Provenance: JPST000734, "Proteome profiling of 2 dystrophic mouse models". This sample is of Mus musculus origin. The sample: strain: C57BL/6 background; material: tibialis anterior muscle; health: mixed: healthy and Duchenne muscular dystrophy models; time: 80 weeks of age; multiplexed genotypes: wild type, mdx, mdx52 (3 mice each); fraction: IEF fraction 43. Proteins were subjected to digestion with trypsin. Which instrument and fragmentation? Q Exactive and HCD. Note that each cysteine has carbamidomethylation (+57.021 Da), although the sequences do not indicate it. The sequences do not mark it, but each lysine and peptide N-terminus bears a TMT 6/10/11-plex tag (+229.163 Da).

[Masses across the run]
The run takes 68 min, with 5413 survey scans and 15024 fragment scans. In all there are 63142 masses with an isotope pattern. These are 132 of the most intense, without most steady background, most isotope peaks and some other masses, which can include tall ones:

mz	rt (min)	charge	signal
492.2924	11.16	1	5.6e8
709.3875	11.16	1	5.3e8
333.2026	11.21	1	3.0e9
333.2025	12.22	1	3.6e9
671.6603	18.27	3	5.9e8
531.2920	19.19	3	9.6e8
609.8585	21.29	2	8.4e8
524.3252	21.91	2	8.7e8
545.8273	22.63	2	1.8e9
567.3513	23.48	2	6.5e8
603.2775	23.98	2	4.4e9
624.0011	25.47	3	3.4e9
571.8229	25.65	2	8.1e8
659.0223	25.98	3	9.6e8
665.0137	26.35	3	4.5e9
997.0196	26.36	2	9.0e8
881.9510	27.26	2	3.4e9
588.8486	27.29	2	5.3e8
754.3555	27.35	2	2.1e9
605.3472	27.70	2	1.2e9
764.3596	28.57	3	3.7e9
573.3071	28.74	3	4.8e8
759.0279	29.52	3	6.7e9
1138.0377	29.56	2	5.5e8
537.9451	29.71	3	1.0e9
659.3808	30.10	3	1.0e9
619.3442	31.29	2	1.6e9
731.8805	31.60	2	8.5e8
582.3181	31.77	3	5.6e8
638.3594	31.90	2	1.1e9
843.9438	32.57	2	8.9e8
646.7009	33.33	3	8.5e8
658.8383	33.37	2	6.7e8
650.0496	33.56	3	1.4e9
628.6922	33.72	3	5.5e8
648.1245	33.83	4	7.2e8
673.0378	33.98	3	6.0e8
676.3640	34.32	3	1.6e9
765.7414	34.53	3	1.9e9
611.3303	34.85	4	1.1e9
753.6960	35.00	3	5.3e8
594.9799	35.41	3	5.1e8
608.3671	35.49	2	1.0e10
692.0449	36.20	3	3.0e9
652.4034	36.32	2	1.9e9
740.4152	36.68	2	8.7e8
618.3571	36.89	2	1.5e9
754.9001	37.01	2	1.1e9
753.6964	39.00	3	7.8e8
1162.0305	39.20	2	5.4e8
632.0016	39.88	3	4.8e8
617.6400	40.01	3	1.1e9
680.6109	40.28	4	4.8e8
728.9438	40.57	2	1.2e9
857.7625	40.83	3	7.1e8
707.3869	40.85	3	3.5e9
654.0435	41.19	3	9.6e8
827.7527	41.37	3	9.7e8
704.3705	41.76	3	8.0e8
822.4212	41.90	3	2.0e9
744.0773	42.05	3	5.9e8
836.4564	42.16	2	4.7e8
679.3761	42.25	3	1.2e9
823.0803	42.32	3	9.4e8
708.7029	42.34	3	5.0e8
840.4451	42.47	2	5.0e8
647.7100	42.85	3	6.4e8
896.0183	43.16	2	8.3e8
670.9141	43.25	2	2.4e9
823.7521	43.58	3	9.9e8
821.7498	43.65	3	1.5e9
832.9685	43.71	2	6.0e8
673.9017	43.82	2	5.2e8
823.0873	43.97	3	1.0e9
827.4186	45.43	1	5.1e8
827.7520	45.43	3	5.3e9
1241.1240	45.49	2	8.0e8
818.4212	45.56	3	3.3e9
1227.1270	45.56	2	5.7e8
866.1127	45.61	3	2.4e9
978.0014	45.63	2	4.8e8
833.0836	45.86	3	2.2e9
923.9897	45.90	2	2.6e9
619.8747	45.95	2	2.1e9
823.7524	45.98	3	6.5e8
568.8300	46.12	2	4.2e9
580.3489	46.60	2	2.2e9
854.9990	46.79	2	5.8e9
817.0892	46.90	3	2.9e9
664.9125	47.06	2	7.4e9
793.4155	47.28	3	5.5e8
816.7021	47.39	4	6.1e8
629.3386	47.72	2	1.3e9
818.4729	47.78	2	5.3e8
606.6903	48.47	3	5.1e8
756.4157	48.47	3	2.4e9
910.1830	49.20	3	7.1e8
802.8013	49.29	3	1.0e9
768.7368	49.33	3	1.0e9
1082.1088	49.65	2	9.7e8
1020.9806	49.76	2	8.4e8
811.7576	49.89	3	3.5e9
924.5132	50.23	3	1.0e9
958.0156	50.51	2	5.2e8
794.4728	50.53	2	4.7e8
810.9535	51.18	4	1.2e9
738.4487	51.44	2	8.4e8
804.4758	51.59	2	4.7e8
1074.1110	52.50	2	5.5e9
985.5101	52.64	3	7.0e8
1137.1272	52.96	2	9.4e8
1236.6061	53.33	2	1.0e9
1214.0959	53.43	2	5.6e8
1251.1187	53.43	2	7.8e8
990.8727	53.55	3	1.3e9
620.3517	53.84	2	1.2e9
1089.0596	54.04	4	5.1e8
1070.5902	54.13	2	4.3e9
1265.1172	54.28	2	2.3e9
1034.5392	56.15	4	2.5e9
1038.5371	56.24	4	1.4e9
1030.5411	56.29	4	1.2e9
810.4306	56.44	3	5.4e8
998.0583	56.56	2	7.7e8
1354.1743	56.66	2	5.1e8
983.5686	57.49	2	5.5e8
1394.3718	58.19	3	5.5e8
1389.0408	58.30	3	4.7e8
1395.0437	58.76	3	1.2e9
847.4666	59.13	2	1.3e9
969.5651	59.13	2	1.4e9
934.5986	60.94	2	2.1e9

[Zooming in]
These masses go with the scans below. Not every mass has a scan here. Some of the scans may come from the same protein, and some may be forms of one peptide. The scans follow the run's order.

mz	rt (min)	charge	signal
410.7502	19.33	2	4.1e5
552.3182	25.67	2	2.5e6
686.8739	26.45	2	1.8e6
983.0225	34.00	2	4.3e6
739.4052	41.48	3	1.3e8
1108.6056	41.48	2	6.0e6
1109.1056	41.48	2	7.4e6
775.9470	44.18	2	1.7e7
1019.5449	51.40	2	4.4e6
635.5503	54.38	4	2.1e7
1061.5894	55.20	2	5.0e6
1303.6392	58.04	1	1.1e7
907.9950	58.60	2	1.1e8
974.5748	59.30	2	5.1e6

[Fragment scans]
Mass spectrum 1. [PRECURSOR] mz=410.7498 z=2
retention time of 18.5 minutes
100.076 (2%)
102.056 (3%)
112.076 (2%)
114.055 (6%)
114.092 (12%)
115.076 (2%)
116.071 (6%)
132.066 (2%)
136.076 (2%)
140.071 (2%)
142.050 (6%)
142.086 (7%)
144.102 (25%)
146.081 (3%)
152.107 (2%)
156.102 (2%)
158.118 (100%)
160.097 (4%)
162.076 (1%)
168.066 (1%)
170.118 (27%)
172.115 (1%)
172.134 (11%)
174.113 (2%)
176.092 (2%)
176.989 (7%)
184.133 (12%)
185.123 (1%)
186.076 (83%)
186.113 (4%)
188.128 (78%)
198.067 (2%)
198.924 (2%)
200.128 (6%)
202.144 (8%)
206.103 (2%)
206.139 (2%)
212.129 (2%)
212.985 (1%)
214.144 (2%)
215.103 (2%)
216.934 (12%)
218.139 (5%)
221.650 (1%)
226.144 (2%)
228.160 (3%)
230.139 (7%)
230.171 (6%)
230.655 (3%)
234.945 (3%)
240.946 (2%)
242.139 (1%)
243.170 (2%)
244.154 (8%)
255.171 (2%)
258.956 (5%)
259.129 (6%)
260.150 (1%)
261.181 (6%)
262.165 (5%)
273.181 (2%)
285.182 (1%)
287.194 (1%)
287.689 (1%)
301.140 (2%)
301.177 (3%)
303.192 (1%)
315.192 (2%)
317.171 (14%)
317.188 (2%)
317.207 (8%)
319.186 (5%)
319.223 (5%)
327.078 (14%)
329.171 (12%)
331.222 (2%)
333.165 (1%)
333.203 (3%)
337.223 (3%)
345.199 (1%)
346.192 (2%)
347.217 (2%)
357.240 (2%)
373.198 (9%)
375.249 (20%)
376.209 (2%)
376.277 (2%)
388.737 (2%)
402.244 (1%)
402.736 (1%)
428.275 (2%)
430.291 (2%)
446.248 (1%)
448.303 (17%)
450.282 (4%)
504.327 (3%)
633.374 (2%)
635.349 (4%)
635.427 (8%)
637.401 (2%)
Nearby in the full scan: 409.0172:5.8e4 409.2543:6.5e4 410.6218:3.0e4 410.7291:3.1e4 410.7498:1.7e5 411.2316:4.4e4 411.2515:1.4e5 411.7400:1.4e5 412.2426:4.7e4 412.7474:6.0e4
Assigned peaks: -
ID: not identified

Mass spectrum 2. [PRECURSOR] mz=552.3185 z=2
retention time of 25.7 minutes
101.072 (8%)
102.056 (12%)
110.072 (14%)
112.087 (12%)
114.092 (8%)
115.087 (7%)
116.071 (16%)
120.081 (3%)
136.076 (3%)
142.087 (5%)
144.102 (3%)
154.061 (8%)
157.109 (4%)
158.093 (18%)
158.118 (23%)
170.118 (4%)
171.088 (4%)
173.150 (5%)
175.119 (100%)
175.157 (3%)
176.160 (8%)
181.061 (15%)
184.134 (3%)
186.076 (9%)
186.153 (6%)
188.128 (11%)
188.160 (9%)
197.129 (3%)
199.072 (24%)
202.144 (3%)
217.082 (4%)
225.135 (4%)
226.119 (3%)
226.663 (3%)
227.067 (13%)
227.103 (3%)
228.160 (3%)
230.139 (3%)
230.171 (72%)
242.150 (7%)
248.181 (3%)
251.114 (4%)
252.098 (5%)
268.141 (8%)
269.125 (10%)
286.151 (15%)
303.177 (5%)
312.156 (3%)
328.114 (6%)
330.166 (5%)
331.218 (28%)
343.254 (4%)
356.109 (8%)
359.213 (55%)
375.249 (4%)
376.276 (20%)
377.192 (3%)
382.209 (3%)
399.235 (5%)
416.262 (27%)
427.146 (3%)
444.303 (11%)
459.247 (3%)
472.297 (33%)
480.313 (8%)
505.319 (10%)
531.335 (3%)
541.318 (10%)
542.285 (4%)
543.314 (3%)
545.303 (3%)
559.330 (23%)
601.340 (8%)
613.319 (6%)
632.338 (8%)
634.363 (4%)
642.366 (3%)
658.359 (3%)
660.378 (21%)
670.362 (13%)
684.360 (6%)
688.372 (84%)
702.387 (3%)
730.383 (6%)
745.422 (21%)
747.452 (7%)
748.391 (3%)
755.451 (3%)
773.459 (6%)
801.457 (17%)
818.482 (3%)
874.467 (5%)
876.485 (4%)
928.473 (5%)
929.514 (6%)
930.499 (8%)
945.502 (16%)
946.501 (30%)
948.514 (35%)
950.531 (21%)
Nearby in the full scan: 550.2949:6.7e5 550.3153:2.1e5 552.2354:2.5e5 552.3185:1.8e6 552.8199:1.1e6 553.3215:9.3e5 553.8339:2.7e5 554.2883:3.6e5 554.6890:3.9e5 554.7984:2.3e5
Assigned peaks: immonium Q = 101.072, immonium E = 102.056, immonium R-NH3 = 112.087, y1-H2O = 157.109, y1-NH3 = 158.093, y1 = 175.119, int(SE-H2O) = 199.072, int(SE) = 217.082, whole tag = 230.171, int(IQ) = 242.150, y2-NH3 = 286.151, y2 = 303.177, int(ISE-H2O) = 312.156, int(ISE) = 330.166, a1 = 331.218, b1 = 359.213, y3-NH3 = 399.235, y3 = 416.262, a2 = 444.303, b2 = 472.297, a3 = 531.335, b3-H2O = 541.318, prec-H2O^2+ = 543.314, y4 = 545.303, b3 = 559.330, y5 = 632.338, a4 = 660.378, b4-H2O = 670.362, b4 = 688.372, y6 = 745.422, a5 = 773.459, b5 = 801.457, b6 = 929.514
ID: EISEIQR, 99%
Source protein: Ubiquitin carboxyl-terminal hydrolase MINDY-2 (Mindy2, Q6PDI6)

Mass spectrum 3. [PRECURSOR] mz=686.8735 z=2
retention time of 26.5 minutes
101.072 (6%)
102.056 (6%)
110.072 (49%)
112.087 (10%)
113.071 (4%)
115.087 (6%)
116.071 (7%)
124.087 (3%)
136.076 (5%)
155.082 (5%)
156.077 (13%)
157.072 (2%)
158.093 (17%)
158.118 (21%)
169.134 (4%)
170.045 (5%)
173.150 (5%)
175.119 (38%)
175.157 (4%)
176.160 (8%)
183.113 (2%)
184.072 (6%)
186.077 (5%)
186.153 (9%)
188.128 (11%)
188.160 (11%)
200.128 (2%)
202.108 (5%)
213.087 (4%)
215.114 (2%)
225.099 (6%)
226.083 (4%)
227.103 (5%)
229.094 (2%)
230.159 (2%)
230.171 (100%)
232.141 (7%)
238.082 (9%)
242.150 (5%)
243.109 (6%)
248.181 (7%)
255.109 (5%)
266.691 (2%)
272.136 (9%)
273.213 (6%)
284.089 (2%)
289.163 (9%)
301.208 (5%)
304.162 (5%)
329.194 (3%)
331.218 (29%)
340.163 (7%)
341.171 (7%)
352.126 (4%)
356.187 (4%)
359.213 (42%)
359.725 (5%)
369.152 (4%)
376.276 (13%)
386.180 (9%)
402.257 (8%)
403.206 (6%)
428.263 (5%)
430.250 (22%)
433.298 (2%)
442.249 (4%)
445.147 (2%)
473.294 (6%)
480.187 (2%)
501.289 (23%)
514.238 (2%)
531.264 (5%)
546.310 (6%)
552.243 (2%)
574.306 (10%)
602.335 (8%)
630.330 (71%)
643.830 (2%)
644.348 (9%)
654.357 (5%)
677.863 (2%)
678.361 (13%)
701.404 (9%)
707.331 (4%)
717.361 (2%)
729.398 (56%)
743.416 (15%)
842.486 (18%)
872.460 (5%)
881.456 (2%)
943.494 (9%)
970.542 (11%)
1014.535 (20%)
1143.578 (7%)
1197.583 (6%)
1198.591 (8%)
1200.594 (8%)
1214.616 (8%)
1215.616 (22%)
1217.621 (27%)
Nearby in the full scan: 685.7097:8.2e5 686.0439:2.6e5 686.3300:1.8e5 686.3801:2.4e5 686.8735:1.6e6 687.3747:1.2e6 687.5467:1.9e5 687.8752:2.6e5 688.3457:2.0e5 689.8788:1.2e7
Assigned peaks: immonium Q = 101.072, immonium E = 102.056, immonium R-NH3 = 112.087, y1-NH3 = 158.093, y1 = 175.119, int(QN-CO) = 215.114, int(NN) = 229.094, whole tag = 230.171, int(LQ) = 242.150, int(QN) = 243.109, y2-NH3 = 272.136, y2 = 289.163, a1 = 331.218, b1 = 359.213, y3-NH3 = 386.180, a2 = 402.257, y3 = 403.206, b2 = 430.250, a3 = 473.294, b3 = 501.289, y4-NH3 = 514.238, y4 = 531.264, a4 = 602.335, b4 = 630.330, y5 = 644.348, prec-H2O^2+ = 677.863, prec-NH3^2+ = 678.361, a5 = 701.404, b5 = 729.398, y6 = 743.416, b6 = 842.486, y7 = 872.460, y8 = 943.494, b7 = 970.542, y9 = 1014.535
ID: EAAEVLQNNR, 99%
Source protein: NEDD8-conjugating enzyme Ubc12 (Ube2m, P61082)

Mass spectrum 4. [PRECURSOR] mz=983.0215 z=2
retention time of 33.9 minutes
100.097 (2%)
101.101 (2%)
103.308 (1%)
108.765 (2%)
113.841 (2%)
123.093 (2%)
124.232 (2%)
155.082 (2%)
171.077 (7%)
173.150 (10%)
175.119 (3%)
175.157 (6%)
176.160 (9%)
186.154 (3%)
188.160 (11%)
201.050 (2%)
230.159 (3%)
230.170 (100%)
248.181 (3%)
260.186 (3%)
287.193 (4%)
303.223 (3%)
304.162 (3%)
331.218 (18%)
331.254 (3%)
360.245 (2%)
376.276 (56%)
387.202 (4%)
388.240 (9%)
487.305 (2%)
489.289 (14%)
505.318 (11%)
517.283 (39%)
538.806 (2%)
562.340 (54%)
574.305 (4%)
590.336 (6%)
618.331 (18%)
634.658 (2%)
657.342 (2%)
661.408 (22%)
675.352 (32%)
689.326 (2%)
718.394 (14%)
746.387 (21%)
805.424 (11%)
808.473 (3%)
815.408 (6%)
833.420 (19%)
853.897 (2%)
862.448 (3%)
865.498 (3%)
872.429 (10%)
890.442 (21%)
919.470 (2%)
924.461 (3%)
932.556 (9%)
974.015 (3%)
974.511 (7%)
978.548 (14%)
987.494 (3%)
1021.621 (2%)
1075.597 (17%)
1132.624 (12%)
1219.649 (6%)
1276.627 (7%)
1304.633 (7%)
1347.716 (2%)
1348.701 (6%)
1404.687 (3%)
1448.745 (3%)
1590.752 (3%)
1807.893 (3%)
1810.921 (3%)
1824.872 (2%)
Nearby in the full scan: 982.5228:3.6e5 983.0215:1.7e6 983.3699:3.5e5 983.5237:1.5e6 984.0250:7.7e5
Assigned peaks: int(GP) = 155.082, int(P[+15.9949]G) = 171.077, whole tag = 230.170, a1 = 303.223, b1 = 331.218, a2 = 360.245, y1 = 376.276, b2 = 388.240, y2-H2O = 487.305, a3 = 489.289, y2 = 505.318, b3 = 517.283, y3 = 562.340, a4 = 590.336, b4 = 618.331, b5-H2O = 657.342, y4 = 661.408, b5 = 675.352, a6 = 718.394, b6 = 746.387, a7 = 805.424, y5 = 808.473, b7-H2O = 815.408, b7 = 833.420, a8 = 862.448, y6 = 865.498, b8-H2O = 872.429, b8 = 890.442, prec-H2O^2+ = 974.015, prec-NH3^2+ = 974.511, y7 = 978.548, b9 = 987.494, y8 = 1075.597, y9 = 1132.624, y10 = 1219.649, b12 = 1304.633, y12 = 1347.716
ID: TGETGASGPP[+15.9949]GFVGEK, 90%
Source protein: Collagen alpha-2(I) chain (Col1a2, Q01149)

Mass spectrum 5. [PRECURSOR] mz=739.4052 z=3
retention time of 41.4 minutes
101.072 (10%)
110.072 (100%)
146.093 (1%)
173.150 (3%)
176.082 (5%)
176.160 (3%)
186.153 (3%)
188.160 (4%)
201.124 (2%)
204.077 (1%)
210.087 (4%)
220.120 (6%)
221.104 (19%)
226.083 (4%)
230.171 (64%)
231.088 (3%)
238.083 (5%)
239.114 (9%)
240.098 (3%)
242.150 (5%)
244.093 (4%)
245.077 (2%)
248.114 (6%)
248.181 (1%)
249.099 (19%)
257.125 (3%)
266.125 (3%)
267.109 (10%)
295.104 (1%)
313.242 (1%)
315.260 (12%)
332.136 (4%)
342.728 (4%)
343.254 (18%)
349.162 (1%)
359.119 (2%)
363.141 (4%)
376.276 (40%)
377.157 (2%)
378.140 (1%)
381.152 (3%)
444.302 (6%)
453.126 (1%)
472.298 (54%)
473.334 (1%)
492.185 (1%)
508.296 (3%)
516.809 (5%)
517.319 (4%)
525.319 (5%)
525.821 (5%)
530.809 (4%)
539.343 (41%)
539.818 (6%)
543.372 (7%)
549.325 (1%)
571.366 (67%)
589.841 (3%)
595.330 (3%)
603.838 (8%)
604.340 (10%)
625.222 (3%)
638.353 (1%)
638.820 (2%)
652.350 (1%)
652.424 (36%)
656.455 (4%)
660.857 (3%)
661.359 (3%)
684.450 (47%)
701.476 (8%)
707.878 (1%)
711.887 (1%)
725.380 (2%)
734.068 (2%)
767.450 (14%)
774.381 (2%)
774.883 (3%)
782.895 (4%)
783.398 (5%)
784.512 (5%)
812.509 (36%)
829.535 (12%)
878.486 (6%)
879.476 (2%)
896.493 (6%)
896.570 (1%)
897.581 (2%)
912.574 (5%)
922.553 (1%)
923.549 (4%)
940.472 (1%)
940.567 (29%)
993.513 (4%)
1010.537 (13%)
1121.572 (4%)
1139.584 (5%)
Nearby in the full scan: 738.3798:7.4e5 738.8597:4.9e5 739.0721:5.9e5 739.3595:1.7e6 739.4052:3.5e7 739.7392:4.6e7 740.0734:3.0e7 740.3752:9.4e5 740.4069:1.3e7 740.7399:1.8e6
Assigned peaks: immonium Q = 101.072, immonium H = 110.072, int(EN-H2O) = 226.083, whole tag = 230.171, int(HE-CO) = 239.114, int(LQ) = 242.150, int(EN) = 244.093, int(ED) = 245.077, int(HE-H2O) = 249.099, int(QQ) = 257.125, int(QH) = 266.125, int(HE) = 267.109, a1 = 315.260, b1 = 343.254, int(NED) = 359.119, int(HEN-H2O) = 363.141, y1 = 376.276, int(HEN) = 381.152, a2 = 444.302, b2 = 472.298, b7-NH3^2+ = 530.809, y2 = 539.343, a3 = 543.372, b3 = 571.366, b8-NH3^2+ = 595.330, b8^2+ = 603.838, b8^2+ M+1 = 604.340, y8^2+ = 638.820, b9-NH3^2+ = 652.350, y3 = 652.424, a4 = 656.455, b9^2+ = 660.857, b9^2+ M+1 = 661.359, b4 = 684.450, b10^2+ = 725.380, y4 = 767.450, b11-NH3^2+ = 774.381, b11-NH3^2+ M+1 = 774.883, b11^2+ = 782.895, b11^2+ M+1 = 783.398, a5 = 784.512, b5 = 812.509, y5-H2O = 878.486, y5 = 896.493, a6 = 912.574, b6-H2O = 922.553, b6-NH3 = 923.549, b6 = 940.567, y6-NH3 = 993.513, y6 = 1010.537, y7-H2O = 1121.572, y7 = 1139.584
ID: IEVLQQHENEDIYK, 99%
Source protein: Importin subunit alpha-4 (Kpna3, O35344)

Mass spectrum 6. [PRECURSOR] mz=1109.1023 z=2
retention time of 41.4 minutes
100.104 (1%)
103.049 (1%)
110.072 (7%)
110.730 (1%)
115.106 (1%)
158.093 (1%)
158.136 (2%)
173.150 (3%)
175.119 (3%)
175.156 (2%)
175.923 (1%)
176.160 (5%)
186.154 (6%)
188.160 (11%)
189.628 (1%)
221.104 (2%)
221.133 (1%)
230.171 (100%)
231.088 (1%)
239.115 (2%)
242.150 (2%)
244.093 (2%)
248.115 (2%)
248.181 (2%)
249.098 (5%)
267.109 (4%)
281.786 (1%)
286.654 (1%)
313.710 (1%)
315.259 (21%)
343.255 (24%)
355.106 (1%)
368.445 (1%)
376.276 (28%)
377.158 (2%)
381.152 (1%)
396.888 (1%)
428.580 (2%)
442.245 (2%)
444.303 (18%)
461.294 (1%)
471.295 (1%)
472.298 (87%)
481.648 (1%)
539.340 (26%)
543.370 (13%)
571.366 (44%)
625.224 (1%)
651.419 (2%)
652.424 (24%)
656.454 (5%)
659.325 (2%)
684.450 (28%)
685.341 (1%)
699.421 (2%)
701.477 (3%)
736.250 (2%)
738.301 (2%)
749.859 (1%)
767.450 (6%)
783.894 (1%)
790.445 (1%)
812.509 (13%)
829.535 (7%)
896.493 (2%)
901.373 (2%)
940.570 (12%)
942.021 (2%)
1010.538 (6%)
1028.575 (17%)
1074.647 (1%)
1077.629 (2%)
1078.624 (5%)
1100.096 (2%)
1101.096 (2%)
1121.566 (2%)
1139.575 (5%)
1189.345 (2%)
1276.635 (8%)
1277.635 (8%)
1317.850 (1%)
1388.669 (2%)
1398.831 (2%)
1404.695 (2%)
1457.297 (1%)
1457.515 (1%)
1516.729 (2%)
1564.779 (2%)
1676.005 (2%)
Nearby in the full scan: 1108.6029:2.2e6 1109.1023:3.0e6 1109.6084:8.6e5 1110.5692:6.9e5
Assigned peaks: immonium H = 110.072, whole tag = 230.171, int(HE-CO) = 239.115, int(LQ) = 242.150, int(EN) = 244.093, int(HE-H2O) = 249.098, int(HE) = 267.109, a1 = 315.259, b1 = 343.255, y1 = 376.276, int(HEN) = 381.152, a2 = 444.303, b2 = 472.298, y2 = 539.340, a3 = 543.370, b3 = 571.366, y3 = 652.424, a4 = 656.454, b4 = 684.450, y4 = 767.450, b5 = 812.509, y5 = 896.493, b6 = 940.570, y6 = 1010.538, b7 = 1077.629, b7 M+1 = 1078.624, prec-NH3^2+ = 1100.096, y7-H2O = 1121.566, y7 = 1139.575, y8 = 1276.635, y8 M+1 = 1277.635, y9 = 1404.695, b11 = 1564.779
ID: IEVLQQHENEDIYK at M+1, 99%
Source protein: Importin subunit alpha-4 (Kpna3, O35344)

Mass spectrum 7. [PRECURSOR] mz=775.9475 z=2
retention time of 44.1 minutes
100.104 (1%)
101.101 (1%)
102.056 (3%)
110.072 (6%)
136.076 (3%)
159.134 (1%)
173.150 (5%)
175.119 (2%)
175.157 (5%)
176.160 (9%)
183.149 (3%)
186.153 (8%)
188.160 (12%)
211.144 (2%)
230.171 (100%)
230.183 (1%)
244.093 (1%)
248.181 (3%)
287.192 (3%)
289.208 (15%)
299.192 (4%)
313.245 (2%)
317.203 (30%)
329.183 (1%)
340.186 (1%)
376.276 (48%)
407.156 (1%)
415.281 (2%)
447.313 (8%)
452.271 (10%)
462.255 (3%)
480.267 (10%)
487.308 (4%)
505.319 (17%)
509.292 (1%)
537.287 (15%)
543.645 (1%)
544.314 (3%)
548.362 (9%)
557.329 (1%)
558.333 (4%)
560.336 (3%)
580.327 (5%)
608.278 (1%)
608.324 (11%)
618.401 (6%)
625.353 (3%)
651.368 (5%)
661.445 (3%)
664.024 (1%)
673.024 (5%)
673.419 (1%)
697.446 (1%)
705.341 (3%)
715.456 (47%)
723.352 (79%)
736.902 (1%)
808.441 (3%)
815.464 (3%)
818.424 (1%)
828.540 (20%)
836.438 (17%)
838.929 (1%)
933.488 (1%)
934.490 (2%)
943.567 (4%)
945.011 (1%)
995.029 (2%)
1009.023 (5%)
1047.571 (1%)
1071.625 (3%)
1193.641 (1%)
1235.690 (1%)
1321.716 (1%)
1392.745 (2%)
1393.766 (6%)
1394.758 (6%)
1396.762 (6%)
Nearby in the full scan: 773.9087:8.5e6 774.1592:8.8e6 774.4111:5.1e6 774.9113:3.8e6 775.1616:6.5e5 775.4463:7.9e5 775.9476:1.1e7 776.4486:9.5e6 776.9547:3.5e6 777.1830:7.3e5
Assigned peaks: immonium E = 102.056, immonium Y = 136.076, int(LP-CO) = 183.149, int(LP) = 211.144, whole tag = 230.171, int(GAD) = 244.093, a1 = 289.208, b1 = 317.203, int(PLE) = 340.186, y1 = 376.276, int(YGAD) = 407.156, a2 = 452.271, b2-H2O = 462.255, b2 = 480.267, y2-H2O = 487.308, y2 = 505.319, a3 = 509.292, b3 = 537.287, a4 = 580.327, b4 = 608.324, y3 = 618.401, y4-H2O = 697.446, b5-H2O = 705.341, y4 = 715.456, b5 = 723.352, a6 = 808.441, b6-H2O = 818.424, y5 = 828.540, b6 = 836.438, b7 = 933.488, y6 = 943.567, y8 = 1071.625
ID: SYGADLPLEK, 99%
Source protein: Peroxisomal acyl-coenzyme A oxidase 3 (Acox3, Q9EPL9)

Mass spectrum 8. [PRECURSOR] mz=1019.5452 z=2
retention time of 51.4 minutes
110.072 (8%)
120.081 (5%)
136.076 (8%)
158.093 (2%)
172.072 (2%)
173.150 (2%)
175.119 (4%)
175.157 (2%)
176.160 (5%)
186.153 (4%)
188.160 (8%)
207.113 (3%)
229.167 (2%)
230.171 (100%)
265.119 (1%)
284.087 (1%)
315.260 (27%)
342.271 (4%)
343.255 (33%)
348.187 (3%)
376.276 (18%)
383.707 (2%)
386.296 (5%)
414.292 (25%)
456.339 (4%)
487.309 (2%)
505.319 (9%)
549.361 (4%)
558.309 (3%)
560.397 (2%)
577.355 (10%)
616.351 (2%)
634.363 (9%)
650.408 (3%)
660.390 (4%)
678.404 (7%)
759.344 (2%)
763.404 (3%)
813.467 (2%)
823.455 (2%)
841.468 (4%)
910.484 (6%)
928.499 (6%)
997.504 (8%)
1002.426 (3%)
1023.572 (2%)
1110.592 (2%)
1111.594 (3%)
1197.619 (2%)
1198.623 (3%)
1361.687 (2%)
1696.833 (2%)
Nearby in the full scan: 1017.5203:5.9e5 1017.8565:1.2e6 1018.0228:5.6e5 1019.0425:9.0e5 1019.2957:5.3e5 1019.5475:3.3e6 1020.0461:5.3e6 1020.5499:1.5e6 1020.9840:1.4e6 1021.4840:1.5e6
Assigned peaks: immonium F = 120.081, immonium Y = 136.076, whole tag = 230.171, int(YT) = 265.119, a1 = 315.260, b1 = 343.255, y1 = 376.276, a2 = 386.296, b2 = 414.292, y2-H2O = 487.309, y2 = 505.319, a3 = 549.361, b3 = 577.355, y3-H2O = 616.351, y3 = 634.363, a4 = 650.408, b4-H2O = 660.390, b4 = 678.404, y4 = 763.404, a5 = 813.467, b5-H2O = 823.455, b5 = 841.468, b6 = 928.499, y6 = 997.504, b7-H2O = 1023.572, y7 = 1110.592, y8 = 1197.619, y8 M+1 = 1198.623
ID: IAYTYSISFEEEK, 99%
Source protein: Transmembrane 9 superfamily member 2 (Tm9sf2, P58021)

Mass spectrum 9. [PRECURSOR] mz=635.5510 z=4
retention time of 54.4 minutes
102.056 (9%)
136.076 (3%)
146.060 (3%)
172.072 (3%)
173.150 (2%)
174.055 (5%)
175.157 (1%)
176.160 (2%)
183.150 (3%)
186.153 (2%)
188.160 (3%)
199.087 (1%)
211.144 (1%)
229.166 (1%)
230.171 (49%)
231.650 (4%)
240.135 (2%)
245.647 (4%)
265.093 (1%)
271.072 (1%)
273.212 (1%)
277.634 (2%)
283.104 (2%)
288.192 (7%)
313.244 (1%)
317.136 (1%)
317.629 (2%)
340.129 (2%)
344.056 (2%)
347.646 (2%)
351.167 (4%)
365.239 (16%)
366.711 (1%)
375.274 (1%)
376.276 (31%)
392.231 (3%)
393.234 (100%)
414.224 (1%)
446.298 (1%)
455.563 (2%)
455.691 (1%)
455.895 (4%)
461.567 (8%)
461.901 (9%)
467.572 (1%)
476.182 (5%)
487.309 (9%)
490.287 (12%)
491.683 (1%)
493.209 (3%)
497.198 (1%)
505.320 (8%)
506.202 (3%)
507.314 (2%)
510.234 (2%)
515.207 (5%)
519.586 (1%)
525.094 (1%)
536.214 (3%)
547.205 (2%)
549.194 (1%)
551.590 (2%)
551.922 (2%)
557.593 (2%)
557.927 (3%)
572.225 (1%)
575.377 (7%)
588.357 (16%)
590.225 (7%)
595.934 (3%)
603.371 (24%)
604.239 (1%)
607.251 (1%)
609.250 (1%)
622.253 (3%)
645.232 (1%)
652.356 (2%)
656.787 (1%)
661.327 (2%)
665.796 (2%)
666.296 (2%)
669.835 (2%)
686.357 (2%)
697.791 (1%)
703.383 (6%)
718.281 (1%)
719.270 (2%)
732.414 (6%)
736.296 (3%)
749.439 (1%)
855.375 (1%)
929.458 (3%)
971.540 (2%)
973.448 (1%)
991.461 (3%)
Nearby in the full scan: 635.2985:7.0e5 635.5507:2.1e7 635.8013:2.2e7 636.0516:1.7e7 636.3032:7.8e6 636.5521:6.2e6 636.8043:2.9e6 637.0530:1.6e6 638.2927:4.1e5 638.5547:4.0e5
Assigned peaks: -
ID: none found

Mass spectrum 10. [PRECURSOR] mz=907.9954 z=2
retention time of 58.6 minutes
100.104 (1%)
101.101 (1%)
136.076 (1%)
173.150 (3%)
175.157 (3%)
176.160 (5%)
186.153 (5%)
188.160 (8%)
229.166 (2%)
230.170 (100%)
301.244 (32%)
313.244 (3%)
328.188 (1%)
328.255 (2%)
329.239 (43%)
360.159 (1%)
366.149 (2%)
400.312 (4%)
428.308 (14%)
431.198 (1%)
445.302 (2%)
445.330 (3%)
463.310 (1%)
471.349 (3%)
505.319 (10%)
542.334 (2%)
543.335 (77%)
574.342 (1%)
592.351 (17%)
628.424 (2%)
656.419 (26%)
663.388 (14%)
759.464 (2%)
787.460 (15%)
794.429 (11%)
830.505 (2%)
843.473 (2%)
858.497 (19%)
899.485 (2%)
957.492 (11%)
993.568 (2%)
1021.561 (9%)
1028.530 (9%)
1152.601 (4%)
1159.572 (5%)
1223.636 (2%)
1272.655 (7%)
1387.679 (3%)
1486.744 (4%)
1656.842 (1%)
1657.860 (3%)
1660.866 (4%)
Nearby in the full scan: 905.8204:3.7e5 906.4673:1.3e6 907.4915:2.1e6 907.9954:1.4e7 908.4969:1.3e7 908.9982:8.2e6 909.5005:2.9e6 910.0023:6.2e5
Assigned peaks: immonium Y = 136.076, whole tag = 230.170, a1 = 301.244, int(VDL) = 328.188, b1 = 329.239, int(DLM) = 360.159, int(MAY) = 366.149, a2 = 400.312, b2 = 428.308, int(DLMA) = 431.198, y2 = 505.319, b3 = 543.335, y3-H2O = 574.342, y3 = 592.351, a4 = 628.424, b4 = 656.419, y4 = 663.388, a5 = 759.464, b5 = 787.460, y5 = 794.429, a6 = 830.505, b6 = 858.497, prec-NH3^2+ = 899.485, y6 = 957.492, a7 = 993.568, b7 = 1021.561, y7 = 1028.530, b8 = 1152.601, y8 = 1159.572, b9 = 1223.636, y9 = 1272.655, y10 = 1387.679, y11 = 1486.744
ID: VVDLMAYMASKE, 99%
Source protein: Glyceraldehyde-3-phosphate dehydrogenase (Gapdh, P16858)

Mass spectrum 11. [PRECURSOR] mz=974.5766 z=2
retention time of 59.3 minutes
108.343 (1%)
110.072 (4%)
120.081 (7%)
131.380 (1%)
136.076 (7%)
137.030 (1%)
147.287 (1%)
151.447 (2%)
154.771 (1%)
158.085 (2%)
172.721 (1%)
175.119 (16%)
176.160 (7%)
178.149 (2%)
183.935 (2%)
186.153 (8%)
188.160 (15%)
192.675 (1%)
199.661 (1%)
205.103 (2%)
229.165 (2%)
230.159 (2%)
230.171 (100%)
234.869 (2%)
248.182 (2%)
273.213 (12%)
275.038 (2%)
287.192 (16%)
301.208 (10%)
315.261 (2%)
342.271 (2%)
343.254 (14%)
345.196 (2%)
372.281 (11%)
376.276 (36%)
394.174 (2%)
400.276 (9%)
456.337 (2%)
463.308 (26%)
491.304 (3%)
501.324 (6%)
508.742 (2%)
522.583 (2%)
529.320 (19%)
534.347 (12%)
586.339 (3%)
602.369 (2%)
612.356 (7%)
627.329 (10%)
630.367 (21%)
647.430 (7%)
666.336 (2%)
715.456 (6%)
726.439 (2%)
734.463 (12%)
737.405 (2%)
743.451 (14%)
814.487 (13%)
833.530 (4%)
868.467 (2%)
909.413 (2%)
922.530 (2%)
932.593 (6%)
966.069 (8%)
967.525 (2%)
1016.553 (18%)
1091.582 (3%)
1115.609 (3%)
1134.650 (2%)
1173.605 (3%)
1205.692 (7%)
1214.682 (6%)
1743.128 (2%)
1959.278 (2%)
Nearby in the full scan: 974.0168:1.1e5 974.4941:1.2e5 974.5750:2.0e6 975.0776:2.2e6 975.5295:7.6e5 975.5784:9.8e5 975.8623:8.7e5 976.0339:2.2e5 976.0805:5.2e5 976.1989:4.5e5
Assigned peaks: whole tag = 230.171, b1 = 287.192, a2 = 372.281, y1 = 376.276, b2 = 400.276, y2 = 463.308, a3 = 501.324, b3 = 529.320, y3 = 534.347, a4 = 602.369, b4-H2O = 612.356, b4 = 630.367, y4 = 647.430, a5 = 715.456, y5 = 734.463, b5 = 743.451, b6 = 814.487, y6 = 833.530, y7 = 932.593, prec-NH3^2+ = 966.069, b8 = 1016.553, b9 = 1115.609, y9 = 1134.650, y10 = 1205.692, b10 = 1214.682
ID: GLETIASDVVSLASK, 99%
Source protein: Dihydrolipoyllysine-residue acetyltransferase component of pyruvate dehydrogenase complex, mitochondrial (Dlat, Q8BMF4)

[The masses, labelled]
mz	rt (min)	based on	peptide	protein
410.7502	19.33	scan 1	unassigned	-
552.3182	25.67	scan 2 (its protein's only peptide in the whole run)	EISEIQR	Mindy2 (rests on one peptide)
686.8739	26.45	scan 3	EAAEVLQNNR	Ube2m
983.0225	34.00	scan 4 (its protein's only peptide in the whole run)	TGETGASGPP[+15.9949]GFVGEK	Col1a2 (rests on one peptide)
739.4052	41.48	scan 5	IEVLQQHENEDIYK	Kpna3
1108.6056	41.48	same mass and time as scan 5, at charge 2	IEVLQQHENEDIYK	Kpna3
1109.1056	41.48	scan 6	IEVLQQHENEDIYK at M+1	Kpna3
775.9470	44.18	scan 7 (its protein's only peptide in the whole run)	SYGADLPLEK	Acox3 (rests on one peptide)
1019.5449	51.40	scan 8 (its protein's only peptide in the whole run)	IAYTYSISFEEEK	Tm9sf2 (rests on one peptide)
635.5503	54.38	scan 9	unassigned	-
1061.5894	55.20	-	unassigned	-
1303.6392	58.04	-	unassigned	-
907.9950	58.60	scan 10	VVDLMAYMASKE	Gapdh
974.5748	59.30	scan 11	GLETIASDVVSLASK	Dlat